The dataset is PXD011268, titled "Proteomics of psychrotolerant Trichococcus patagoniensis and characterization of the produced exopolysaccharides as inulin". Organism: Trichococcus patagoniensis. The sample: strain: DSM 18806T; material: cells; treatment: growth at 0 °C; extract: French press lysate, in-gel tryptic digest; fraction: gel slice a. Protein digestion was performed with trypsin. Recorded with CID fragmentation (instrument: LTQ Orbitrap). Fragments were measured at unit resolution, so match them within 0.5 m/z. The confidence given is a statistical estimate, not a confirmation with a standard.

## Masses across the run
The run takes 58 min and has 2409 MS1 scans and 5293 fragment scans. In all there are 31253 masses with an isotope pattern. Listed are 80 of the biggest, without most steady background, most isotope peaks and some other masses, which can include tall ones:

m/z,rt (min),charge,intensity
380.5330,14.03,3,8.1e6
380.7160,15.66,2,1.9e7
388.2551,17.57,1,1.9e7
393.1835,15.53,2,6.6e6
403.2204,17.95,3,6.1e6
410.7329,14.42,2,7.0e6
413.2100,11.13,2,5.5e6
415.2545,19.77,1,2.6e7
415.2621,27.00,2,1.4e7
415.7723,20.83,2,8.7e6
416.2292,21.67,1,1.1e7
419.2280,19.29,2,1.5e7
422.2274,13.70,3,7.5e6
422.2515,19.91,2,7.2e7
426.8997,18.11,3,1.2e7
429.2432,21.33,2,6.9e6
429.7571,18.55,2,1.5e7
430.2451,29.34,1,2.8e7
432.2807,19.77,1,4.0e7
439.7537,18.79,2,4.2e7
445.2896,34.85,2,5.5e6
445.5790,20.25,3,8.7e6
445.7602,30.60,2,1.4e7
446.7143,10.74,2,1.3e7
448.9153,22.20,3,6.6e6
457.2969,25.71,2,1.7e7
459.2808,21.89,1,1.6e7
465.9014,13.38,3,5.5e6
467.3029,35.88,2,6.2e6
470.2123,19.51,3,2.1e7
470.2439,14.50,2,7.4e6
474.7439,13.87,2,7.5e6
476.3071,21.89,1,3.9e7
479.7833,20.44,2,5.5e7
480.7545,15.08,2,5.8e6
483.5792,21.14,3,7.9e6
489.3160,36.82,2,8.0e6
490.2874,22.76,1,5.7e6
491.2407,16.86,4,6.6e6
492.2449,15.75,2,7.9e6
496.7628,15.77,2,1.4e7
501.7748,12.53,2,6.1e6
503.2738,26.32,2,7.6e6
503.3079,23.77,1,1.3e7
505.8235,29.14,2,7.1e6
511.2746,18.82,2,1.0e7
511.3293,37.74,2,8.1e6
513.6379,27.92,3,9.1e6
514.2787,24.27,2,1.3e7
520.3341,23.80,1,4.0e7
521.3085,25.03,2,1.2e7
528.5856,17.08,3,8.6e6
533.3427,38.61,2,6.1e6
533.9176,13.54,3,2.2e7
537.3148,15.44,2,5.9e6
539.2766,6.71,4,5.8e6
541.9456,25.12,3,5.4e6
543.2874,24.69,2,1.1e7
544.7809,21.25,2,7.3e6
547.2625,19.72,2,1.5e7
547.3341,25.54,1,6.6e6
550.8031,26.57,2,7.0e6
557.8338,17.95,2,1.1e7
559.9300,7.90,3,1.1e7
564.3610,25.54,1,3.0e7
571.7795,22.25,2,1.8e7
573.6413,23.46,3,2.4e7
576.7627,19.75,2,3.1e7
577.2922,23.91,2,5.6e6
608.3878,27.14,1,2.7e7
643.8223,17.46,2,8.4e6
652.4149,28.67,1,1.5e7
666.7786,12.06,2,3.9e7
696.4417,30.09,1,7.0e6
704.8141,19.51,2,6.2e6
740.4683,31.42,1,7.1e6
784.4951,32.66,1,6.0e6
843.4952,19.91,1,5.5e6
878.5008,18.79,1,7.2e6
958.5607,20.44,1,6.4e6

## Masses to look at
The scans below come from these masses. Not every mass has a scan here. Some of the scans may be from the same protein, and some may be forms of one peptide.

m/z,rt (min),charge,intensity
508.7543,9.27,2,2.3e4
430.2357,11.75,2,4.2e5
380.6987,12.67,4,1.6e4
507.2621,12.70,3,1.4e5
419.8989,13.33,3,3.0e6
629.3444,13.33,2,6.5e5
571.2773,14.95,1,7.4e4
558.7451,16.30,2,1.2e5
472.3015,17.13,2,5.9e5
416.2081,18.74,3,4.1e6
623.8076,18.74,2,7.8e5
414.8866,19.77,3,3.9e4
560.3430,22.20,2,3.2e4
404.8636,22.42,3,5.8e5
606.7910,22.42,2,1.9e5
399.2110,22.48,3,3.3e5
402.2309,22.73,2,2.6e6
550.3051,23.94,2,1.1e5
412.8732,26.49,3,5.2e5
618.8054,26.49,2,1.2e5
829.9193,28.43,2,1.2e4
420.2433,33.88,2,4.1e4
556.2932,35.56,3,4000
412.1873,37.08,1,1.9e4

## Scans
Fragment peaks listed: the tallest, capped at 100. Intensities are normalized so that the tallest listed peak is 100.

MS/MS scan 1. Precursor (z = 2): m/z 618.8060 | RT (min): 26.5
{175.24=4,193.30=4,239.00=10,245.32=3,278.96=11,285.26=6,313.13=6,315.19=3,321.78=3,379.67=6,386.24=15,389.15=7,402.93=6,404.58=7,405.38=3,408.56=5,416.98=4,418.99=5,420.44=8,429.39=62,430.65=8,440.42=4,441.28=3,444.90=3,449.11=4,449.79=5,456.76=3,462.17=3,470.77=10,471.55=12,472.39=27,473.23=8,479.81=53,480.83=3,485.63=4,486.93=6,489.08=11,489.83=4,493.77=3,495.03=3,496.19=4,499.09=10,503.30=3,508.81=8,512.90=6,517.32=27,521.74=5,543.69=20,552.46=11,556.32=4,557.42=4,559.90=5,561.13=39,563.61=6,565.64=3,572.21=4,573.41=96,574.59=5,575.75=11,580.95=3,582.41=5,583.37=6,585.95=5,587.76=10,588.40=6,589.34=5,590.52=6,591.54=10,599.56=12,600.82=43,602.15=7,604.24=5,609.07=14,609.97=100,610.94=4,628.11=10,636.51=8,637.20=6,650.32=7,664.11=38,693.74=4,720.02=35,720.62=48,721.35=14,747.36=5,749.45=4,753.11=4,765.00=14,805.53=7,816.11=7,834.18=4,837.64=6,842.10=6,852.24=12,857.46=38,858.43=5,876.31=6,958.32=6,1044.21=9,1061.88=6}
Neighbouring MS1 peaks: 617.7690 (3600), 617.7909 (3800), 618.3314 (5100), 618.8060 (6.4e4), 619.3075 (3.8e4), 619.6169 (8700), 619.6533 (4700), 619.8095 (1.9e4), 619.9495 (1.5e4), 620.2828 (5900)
Ranking:
#1 DYTHFTSPIR | 0.99
Explained peaks:
| m/z | ion |
|---|---|
| 278.96 | b2+ |
| 429.39 | y7++ |
| 470.77 | y8-H2O++ |
| 472.39 | y4+ |
| 473.23 | y4+ isotope |
| 479.81 | y8++ |
| 489.08 | a4+ |
| 499.09 | b4-H2O+ |
| 517.32 | b4+ |
| 552.46 | y9-H2O++ |
| 561.13 | y9++ |
| 573.41 | y5+ |
| 574.59 | y5+ isotope |
| 609.97 | p-H2O++ |
| 664.11 | b5+ |
| 720.62 | y6+ |
| 852.24 | b7+ |
| 857.46 | y7+ |
| 858.43 | y7+ isotope |

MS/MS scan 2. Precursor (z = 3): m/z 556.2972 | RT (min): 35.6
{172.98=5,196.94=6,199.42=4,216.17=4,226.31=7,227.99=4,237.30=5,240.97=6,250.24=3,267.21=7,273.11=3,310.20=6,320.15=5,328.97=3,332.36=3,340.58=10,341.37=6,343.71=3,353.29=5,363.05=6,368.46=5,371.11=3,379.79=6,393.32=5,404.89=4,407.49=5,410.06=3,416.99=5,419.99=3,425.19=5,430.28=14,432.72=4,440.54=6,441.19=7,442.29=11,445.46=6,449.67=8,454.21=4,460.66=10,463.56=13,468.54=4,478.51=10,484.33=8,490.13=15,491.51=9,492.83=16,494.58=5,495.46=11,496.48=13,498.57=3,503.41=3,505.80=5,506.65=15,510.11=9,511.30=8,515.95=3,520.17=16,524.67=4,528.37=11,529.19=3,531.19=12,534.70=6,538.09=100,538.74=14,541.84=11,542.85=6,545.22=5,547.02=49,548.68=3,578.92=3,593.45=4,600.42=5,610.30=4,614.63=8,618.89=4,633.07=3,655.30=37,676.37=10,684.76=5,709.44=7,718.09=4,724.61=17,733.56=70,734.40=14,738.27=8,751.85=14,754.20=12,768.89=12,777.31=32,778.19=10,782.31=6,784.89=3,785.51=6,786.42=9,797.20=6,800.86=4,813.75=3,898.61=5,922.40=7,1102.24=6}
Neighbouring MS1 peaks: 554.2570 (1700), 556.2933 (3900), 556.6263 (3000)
Ranking:
#1 ISDDILKQVSETYR | 0.98
Explained peaks:
| m/z | ion |
|---|---|
| 505.80 | y8++ |
| 506.65 | b9++ |
| 618.89 | y10++ |
| 655.30 | y5+ |
| 676.37 | y11++ |
| 733.56 | y12++ |
| 754.20 | y6+ |
| 777.31 | y13++ |
| 785.51 | b7+ |

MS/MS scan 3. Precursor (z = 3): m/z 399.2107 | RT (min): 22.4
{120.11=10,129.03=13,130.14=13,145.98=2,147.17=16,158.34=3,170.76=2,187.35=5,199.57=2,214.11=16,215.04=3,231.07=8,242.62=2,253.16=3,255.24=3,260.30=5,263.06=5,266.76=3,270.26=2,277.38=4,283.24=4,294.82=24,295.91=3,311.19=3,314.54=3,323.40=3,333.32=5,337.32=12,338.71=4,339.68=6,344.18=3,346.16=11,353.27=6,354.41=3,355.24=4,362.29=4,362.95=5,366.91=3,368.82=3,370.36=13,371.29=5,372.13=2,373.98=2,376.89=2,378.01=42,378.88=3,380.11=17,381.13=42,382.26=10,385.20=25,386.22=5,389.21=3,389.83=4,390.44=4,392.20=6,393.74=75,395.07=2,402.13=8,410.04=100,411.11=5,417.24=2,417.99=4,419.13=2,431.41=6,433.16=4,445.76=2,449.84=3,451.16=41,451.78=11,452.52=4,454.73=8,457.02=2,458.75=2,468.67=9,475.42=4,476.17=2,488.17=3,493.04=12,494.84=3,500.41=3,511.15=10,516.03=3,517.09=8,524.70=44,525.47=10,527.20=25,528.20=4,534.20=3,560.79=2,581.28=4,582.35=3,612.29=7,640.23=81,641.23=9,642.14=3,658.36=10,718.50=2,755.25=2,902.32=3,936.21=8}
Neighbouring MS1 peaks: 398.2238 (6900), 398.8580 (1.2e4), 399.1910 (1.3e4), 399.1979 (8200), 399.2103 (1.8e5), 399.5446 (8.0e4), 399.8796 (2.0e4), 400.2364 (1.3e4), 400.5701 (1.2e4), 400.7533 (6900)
Ranking:
#1 FM(ox)DIRDAALK | 0.98
Explained peaks:
| m/z | ion |
|---|---|
| 120.11 | immonium F |
| 129.03 | y1-H2O+ |
| 147.17 | y1+ |
| 294.82 | b2+ |
| 337.32 | y6++ |
| 393.74 | y7++ |
| 402.13 | y4+ |
| 410.04 | b3+ |
| 411.11 | b3+ isotope |
| 451.16 | y8++ |
| 468.67 | b8++ |
| 524.70 | y9++ |
| 936.21 | b8+ |

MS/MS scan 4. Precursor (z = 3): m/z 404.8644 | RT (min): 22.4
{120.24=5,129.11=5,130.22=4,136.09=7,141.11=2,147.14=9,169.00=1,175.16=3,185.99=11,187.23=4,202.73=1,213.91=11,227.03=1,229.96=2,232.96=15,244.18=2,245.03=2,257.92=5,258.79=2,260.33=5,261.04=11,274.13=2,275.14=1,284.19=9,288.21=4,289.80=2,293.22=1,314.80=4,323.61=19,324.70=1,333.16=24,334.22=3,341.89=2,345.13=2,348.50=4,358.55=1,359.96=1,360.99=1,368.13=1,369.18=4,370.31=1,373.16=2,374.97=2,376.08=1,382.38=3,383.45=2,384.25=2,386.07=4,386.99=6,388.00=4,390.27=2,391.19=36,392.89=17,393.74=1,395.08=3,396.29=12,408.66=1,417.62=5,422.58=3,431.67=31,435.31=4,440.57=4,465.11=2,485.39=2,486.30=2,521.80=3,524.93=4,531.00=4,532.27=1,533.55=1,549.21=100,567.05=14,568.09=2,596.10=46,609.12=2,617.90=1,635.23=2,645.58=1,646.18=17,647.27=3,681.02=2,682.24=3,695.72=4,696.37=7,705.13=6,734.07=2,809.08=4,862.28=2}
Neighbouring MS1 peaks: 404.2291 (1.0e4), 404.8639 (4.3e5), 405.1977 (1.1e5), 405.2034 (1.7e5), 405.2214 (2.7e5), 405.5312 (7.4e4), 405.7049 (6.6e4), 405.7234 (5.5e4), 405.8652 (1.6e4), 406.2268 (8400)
Ranking:
#1 KLC(cam)EDYAWK | 0.98
Explained peaks:
| m/z | ion |
|---|---|
| 136.09 | immonium Y |
| 147.14 | y1+ |
| 284.19 | y4++ |
| 323.61 | b5++ |
| 333.16 | y2+ |
| 396.29 | b6-H2O++ |
| 431.67 | b7-H2O++ |
| 486.30 | y7++ |
| 567.05 | y4+ |
| 568.09 | y4+ isotope |
| 646.18 | b5+ |
| 647.27 | b5+ isotope |
| 682.24 | y5+ |

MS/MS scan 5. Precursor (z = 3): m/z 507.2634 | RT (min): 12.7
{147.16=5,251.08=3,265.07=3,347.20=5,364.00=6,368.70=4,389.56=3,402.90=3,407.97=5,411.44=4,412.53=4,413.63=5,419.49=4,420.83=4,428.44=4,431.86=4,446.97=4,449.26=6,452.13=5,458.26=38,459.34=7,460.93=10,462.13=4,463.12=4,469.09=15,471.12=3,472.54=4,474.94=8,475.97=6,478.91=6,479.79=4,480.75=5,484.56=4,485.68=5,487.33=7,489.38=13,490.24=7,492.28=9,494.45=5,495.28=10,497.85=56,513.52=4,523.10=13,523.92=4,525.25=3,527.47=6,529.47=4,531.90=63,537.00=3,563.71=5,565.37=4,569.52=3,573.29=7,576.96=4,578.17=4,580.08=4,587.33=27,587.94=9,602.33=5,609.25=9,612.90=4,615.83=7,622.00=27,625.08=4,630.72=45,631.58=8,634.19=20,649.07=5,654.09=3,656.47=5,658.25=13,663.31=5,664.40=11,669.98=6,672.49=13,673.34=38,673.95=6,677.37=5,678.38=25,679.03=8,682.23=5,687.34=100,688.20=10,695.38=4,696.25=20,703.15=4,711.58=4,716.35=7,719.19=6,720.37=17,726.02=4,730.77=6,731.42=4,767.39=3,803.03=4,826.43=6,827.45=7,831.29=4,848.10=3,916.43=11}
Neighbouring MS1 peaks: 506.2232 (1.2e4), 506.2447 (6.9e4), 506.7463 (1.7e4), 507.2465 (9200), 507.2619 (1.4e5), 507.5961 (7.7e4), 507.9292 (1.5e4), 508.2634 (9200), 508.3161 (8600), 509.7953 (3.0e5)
Ranking:
#1 RSVDAERETESLK | 0.95
Explained peaks:
| m/z | ion |
|---|---|
| 147.16 | y1+ |
| 347.20 | y3+ |
| 458.26 | b4+ |
| 523.10 | b9++ or y9-H2O++ |
| 531.90 | y9++ |
| 587.33 | b10++ |
| 622.00 | b11-H2O++ |
| 630.72 | b11++ |
| 658.25 | b6+ |
| 673.34 | y12-H2O++ |
| 678.38 | b12-H2O++ |
| 687.34 | b12++ |

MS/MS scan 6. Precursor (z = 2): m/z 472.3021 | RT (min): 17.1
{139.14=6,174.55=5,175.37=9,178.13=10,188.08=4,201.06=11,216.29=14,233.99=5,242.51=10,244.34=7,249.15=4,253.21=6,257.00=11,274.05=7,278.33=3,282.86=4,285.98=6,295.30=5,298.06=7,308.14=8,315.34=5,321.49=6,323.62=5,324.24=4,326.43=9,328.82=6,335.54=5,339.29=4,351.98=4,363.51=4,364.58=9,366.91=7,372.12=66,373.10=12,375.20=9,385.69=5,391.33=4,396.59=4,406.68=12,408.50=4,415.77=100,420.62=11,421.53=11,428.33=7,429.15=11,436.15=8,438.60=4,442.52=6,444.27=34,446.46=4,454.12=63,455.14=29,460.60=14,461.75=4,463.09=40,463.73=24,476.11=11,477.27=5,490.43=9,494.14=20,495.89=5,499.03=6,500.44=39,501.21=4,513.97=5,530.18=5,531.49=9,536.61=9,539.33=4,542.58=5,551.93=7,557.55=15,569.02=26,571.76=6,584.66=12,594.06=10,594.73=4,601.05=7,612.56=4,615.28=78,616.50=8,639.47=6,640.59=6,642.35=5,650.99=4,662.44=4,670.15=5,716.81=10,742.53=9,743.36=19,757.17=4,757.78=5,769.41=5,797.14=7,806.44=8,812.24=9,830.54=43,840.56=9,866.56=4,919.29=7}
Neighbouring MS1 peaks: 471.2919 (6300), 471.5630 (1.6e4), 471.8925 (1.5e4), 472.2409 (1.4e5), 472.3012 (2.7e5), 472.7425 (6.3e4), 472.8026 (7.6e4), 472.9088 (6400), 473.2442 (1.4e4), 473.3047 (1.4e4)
Ranking:
#1 ISKDIIVR | 0.99
Explained peaks:
| m/z | ion |
|---|---|
| 175.37 | y1+ |
| 201.06 | b2+ |
| 372.12 | y6++ |
| 415.77 | y7++ |
| 444.27 | b4+ |
| 463.09 | p-H2O++ |
| 500.44 | y4+ |
| 539.33 | b5-H2O+ |
| 615.28 | y5+ |
| 743.36 | y6+ |
| 769.41 | b7+ |
| 830.54 | y7+ |

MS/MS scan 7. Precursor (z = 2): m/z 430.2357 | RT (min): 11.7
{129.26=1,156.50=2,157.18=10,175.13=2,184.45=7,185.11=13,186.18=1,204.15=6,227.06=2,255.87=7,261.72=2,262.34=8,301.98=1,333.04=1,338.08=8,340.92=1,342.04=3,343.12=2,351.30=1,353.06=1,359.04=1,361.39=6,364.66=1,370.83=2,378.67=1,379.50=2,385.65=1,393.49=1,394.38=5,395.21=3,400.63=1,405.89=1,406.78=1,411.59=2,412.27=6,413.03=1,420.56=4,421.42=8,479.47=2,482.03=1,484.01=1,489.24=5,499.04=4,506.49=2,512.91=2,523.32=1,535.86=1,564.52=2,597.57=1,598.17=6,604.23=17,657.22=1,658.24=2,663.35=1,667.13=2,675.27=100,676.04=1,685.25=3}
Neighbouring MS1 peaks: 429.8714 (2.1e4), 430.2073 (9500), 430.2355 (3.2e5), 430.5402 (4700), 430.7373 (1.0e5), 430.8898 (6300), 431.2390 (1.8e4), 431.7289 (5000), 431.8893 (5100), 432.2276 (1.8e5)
Ranking:
#1 AIAN(deam)INSR | 0.98
Explained peaks:
| m/z | ion |
|---|---|
| 157.18 | a2+ or y1-H2O+ |
| 175.13 | y1+ |
| 185.11 | b2+ |
| 262.34 | y2+ |
| 338.08 | y6++ |
| 489.24 | y4+ |
| 598.17 | b6+ |
| 604.23 | y5+ |
| 675.27 | y6+ |
| 685.25 | b7+ |

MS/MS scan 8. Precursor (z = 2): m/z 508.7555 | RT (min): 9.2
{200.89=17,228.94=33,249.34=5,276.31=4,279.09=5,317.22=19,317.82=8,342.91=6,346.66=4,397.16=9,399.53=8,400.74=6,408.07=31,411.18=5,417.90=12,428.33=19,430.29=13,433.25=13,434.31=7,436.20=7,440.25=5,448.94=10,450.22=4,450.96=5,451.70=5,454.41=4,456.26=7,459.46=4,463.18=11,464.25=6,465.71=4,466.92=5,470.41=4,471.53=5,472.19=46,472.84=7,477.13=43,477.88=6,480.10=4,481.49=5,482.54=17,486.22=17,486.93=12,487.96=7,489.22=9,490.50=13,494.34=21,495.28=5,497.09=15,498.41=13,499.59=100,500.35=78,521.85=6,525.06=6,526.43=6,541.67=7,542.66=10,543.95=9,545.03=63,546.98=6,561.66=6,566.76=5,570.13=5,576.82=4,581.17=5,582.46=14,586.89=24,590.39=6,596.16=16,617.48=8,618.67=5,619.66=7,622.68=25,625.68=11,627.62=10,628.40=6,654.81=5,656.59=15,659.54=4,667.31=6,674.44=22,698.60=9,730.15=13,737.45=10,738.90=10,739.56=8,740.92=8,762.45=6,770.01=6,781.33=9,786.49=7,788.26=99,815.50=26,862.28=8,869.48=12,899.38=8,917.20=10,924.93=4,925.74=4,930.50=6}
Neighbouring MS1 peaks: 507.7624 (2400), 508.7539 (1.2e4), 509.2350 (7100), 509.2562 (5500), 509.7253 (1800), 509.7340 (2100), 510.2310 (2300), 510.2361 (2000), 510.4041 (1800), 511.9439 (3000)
Ranking:
#1 VENSDPVTR | 0.75
Explained peaks:
| m/z | ion |
|---|---|
| 200.89 | a2+ |
| 228.94 | b2+ |
| 342.91 | b3+ |
| 472.19 | y4+ |
| 499.59 | p-H2O++ |
| 545.03 | b5+ |
| 570.13 | y5-NH3+ |
| 674.44 | y6+ |
| 788.26 | y7+ |
| 899.38 | y8-H2O+ |
| 917.20 | y8+ |

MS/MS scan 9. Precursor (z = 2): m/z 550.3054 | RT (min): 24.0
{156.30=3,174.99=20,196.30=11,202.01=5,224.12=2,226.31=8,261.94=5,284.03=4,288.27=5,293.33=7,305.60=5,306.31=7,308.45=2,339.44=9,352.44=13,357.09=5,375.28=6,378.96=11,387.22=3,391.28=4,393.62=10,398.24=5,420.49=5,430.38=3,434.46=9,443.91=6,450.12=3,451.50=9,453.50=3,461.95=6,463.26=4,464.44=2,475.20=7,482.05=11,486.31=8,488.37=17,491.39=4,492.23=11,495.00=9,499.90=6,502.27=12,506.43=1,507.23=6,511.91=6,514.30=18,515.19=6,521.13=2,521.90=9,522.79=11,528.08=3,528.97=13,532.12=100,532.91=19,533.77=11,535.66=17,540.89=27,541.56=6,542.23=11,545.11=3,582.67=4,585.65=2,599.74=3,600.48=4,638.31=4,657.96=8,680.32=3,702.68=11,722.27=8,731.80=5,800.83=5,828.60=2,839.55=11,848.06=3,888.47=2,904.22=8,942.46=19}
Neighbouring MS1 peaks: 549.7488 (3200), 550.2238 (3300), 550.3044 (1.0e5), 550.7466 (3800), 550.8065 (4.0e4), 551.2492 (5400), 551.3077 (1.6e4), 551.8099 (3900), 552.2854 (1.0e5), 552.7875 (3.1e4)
Ranking: unidentified

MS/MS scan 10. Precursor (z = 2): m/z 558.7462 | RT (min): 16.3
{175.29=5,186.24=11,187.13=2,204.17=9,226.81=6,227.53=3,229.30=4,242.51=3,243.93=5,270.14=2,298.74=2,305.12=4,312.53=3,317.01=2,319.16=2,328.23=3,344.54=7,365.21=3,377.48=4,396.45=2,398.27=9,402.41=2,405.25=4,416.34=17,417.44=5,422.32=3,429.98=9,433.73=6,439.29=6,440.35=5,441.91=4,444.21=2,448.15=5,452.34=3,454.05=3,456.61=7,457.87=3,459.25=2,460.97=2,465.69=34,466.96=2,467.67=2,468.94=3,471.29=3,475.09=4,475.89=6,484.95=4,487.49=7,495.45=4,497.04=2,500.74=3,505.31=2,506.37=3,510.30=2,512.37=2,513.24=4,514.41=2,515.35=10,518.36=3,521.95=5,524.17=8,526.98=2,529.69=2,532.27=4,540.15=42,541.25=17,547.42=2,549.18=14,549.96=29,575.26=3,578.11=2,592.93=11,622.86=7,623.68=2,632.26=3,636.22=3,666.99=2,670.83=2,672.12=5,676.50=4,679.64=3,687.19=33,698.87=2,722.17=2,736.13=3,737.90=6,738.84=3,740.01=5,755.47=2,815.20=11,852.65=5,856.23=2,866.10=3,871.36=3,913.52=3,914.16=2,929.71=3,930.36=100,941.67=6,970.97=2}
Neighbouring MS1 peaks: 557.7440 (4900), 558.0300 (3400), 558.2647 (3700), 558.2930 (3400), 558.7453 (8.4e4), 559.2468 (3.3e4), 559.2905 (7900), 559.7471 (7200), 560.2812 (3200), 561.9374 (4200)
Ranking:
#1 SVDQYM(ox)MAR | 0.95
#2 SVDQYMM(ox)AR | 0.05
Localization is not certain.
Explained peaks for the first candidate:
| m/z | ion |
|---|---|
| 429.98 | b4+ |
| 465.69 | y7++ |
| 515.35 | y8++ |
| 524.17 | y4+ |
| 549.96 | p-H2O++ |
| 592.93 | b5+ |
| 687.19 | y5+ |
| 722.17 | b6-H2O+ |
| 815.20 | y6+ |
| 871.36 | b7+ |
| 930.36 | y7+ |

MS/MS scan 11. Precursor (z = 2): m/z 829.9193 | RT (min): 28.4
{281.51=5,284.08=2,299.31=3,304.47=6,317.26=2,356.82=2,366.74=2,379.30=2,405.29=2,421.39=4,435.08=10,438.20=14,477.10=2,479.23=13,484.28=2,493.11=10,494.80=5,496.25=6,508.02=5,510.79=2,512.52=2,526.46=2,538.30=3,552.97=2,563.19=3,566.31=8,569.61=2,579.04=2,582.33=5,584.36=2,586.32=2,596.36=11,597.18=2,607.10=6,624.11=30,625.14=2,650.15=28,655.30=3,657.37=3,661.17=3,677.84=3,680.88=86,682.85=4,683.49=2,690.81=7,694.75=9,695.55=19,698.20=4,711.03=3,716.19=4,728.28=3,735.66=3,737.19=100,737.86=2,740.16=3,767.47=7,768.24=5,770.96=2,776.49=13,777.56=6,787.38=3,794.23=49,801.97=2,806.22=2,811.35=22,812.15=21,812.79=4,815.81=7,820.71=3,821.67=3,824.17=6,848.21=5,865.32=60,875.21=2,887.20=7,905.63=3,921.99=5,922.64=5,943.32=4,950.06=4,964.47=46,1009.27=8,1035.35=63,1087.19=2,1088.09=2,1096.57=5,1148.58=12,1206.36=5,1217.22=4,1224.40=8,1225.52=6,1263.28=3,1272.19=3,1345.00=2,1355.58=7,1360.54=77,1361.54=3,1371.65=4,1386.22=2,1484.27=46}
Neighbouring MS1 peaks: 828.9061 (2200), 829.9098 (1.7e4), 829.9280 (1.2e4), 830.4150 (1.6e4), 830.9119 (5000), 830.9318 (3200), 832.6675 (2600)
Ranking:
#1 GQLPDIAVQSSQMER | 0.99
Explained peaks:
| m/z | ion |
|---|---|
| 435.08 | y3+ |
| 493.11 | b5-H2O+ |
| 563.19 | y4+ |
| 596.36 | a6+ |
| 607.10 | b6-NH3+ |
| 624.11 | b6+ |
| 625.14 | b6+ isotope |
| 650.15 | y5+ |
| 680.88 | y12++ |
| 737.19 | y6+ |
| 776.49 | b8-H2O+ |
| 777.56 | b8-H2O+ isotope |
| 794.23 | b8+ |
| 848.21 | y7-NH3+ |
| 865.32 | y7+ |
| 964.47 | y8+ |
| 1009.27 | b10+ |
| 1035.35 | y9+ |
| 1096.57 | b11+ |
| 1148.58 | y10+ |
| 1224.40 | b12+ |
| 1225.52 | b12+ isotope |
| 1355.58 | b13+ |
| 1360.54 | y12+ |
| 1361.54 | y12+ isotope |

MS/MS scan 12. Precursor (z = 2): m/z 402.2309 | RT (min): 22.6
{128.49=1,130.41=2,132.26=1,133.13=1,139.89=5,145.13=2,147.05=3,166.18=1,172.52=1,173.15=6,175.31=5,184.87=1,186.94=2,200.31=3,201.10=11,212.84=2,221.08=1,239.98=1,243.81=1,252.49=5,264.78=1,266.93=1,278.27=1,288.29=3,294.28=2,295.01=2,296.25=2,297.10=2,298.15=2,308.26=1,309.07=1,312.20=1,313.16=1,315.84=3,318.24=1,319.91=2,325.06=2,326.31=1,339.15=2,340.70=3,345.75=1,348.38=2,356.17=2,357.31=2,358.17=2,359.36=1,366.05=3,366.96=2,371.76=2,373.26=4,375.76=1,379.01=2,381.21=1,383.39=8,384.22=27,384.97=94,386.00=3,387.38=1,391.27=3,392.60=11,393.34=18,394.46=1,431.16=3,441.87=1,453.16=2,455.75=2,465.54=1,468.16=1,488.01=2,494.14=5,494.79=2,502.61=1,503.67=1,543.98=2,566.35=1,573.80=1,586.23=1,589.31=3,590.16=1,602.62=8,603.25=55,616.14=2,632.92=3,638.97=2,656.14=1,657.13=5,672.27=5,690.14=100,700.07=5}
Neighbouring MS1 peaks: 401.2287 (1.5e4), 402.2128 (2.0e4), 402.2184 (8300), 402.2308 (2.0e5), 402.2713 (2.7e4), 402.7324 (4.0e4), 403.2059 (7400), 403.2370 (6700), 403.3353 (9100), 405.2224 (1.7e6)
Ranking:
#1 ISDDILK | 0.95
Explained peaks:
| m/z | ion |
|---|---|
| 147.05 | y1+ |
| 173.15 | a2+ |
| 201.10 | b2+ |
| 298.15 | b3-H2O+ |
| 373.26 | y3+ |
| 393.34 | p-H2O++ |
| 431.16 | b4+ |
| 603.25 | y5+ |
| 672.27 | y6-H2O+ |
| 690.14 | y6+ |

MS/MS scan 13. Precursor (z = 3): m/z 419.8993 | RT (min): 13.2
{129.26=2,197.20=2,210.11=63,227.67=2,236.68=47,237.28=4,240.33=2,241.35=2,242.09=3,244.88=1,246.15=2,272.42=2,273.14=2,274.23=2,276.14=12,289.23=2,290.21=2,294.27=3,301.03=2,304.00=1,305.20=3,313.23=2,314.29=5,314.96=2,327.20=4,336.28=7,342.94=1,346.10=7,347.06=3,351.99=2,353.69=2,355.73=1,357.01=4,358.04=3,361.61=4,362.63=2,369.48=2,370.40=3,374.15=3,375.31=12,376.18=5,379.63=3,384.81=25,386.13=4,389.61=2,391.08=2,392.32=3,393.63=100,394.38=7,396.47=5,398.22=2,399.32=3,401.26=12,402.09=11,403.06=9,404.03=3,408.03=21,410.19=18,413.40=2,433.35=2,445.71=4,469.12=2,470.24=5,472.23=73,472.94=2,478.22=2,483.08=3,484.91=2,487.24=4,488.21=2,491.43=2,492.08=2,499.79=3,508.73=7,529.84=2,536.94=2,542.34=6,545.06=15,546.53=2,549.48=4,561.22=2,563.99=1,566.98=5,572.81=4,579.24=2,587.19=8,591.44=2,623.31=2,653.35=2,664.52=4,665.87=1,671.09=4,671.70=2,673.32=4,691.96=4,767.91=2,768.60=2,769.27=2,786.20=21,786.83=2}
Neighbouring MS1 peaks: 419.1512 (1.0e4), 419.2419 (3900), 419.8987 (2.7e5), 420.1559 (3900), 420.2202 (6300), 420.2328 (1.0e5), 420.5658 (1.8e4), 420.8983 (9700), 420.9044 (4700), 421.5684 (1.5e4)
Ranking:
#1 IKVENSDPVTR | 0.99
Explained peaks:
| m/z | ion |
|---|---|
| 236.68 | y4++ |
| 242.09 | b2+ |
| 276.14 | y2+ |
| 313.23 | a3+ |
| 375.31 | y3+ |
| 384.81 | b7-H2O++ |
| 393.63 | b7++ |
| 470.24 | b4+ |
| 472.23 | y4+ |
| 508.73 | y9++ |
| 587.19 | y5+ |
| 786.20 | b7+ |

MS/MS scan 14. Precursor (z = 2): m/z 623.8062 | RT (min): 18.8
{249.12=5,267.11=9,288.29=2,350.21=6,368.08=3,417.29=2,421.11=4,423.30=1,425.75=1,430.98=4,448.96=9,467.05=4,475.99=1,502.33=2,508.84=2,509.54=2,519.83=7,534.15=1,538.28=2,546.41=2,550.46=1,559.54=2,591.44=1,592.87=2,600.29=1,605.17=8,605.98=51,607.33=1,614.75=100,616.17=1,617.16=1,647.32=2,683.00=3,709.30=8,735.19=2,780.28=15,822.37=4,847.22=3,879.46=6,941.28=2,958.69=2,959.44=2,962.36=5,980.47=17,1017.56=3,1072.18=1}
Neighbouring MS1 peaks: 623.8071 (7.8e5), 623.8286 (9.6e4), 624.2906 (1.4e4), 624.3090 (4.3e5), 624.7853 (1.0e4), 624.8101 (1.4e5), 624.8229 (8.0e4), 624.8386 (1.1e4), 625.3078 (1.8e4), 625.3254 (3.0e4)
Ranking:
#1 EHTVAYEELR | 0.99
Explained peaks:
| m/z | ion |
|---|---|
| 249.12 | b2-H2O+ |
| 267.11 | b2+ |
| 288.29 | y2+ |
| 350.21 | b3-H2O+ |
| 368.08 | b3+ |
| 448.96 | b4-H2O+ |
| 467.05 | b4+ |
| 538.28 | b5+ |
| 546.41 | y4+ |
| 614.75 | p-H2O++ |
| 709.30 | y5+ |
| 780.28 | y6+ |
| 879.46 | y7+ |
| 941.28 | b8-H2O+ |
| 962.36 | y8-H2O+ |
| 980.47 | y8+ |

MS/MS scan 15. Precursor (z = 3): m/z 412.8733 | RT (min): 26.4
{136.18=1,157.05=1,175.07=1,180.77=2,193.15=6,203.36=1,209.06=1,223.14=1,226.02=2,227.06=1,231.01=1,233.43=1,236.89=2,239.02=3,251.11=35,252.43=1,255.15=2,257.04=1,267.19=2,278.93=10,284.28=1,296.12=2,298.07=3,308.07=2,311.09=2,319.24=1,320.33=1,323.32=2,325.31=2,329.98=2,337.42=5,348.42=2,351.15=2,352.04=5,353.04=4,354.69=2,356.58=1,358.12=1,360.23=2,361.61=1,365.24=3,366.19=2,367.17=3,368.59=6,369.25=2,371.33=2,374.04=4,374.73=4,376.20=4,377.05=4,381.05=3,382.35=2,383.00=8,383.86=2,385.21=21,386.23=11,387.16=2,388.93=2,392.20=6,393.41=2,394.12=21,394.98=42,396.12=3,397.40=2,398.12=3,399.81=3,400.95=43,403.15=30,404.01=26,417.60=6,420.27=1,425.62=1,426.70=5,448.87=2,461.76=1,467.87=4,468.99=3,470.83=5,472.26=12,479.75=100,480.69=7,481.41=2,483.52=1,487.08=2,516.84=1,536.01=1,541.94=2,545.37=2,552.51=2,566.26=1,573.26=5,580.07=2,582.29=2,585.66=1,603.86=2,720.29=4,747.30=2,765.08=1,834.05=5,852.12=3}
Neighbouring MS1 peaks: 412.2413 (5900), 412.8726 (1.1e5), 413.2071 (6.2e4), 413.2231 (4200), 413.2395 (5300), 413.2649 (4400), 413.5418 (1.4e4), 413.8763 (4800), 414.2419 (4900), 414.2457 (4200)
Same neutral mass as scan 1, at another charge and at about the same time. Recurring here: scan 1's b2+, y4+, y5+, y6+ and y8++.
Ranking:
#1 DYTHFTSPIR | 0.98
Explained peaks:
| m/z | ion |
|---|---|
| 251.11 | a2+ |
| 278.93 | b2+ |
| 367.17 | y3-H2O+ |
| 383.00 | b6++ |
| 385.21 | y3+ |
| 426.70 | b7++ |
| 472.26 | y4+ |
| 479.75 | y8++ |
| 573.26 | y5+ |
| 720.29 | y6+ |

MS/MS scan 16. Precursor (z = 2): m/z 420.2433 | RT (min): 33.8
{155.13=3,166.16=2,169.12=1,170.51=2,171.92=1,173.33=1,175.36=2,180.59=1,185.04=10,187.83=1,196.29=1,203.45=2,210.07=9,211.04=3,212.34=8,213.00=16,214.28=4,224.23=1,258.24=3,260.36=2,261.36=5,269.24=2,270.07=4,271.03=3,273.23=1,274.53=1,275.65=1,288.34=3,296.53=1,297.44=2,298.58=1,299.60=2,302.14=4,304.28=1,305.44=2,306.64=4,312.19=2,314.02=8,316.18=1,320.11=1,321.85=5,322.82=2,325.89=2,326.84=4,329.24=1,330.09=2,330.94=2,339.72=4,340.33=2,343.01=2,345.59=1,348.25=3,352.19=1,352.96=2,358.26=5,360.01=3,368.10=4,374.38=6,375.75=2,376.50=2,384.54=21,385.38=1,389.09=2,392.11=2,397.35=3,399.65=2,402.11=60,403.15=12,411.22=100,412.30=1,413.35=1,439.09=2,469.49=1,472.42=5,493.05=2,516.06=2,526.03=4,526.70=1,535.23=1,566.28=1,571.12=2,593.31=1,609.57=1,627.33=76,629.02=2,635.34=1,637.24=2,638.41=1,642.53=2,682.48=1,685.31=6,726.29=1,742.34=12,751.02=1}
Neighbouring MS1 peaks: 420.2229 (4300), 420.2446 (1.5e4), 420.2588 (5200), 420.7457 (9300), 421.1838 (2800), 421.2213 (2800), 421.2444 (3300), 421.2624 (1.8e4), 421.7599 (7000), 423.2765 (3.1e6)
Ranking:
#1 LVTGFFR | 0.98
Explained peaks:
| m/z | ion |
|---|---|
| 185.04 | a2+ |
| 213.00 | b2+ |
| 411.22 | p-H2O++ |
| 526.03 | y4+ |
| 627.33 | y5+ |

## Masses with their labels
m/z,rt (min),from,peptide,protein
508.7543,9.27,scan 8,VENSDPVTR (uncertain),"rnr, if the peptide is right"
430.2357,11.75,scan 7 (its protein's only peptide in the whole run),AIAN(deam)INSR,IclR family transcriptional regulator (A0A2T5IN09) (rests on one peptide)
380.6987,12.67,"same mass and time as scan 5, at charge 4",RSVDAERETESLK,rnr
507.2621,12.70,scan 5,RSVDAERETESLK,rnr
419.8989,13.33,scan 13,IKVENSDPVTR,rnr
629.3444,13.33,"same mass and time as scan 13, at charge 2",IKVENSDPVTR,rnr
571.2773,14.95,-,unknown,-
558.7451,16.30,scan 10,SVDQYM(ox)MAR (site uncertain),ileS
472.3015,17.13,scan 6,ISKDIIVR,ileS
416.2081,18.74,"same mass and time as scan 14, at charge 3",EHTVAYEELR,ileS
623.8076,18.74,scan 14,EHTVAYEELR,ileS
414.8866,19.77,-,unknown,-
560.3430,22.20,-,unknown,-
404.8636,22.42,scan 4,KLC(cam)EDYAWK,ileS
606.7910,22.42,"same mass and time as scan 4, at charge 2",KLC(cam)EDYAWK,ileS
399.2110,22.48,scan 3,FM(ox)DIRDAALK,ileS
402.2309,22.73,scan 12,ISDDILK,ileS
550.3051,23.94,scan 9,unknown,-
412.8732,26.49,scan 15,DYTHFTSPIR,rnr
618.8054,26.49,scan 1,DYTHFTSPIR,rnr
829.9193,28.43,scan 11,GQLPDIAVQSSQMER,rnr
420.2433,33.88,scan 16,LVTGFFR,23S rRNA m(5)U-1939 methyltransferase (A0A2T5IMB5)
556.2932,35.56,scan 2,ISDDILKQVSETYR,ileS
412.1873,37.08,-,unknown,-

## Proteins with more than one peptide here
- Scans 1, 5, 11, 13 and 15: 4 peptides of Ribonuclease R (rnr, A0A2T5IN73). These scans cover residues 565-574, 603-630 and 703-713 of its 788 residues. Scan 8 may belong here too.
- Scans 2, 3, 4, 6, 10, 12 and 14: 7 peptides of Isoleucine--tRNA ligase (ileS, A0A2T5IR36). These scans cover residues 72-79, 122-130, 631-644, 664-682 and 800-809 of its 926 residues.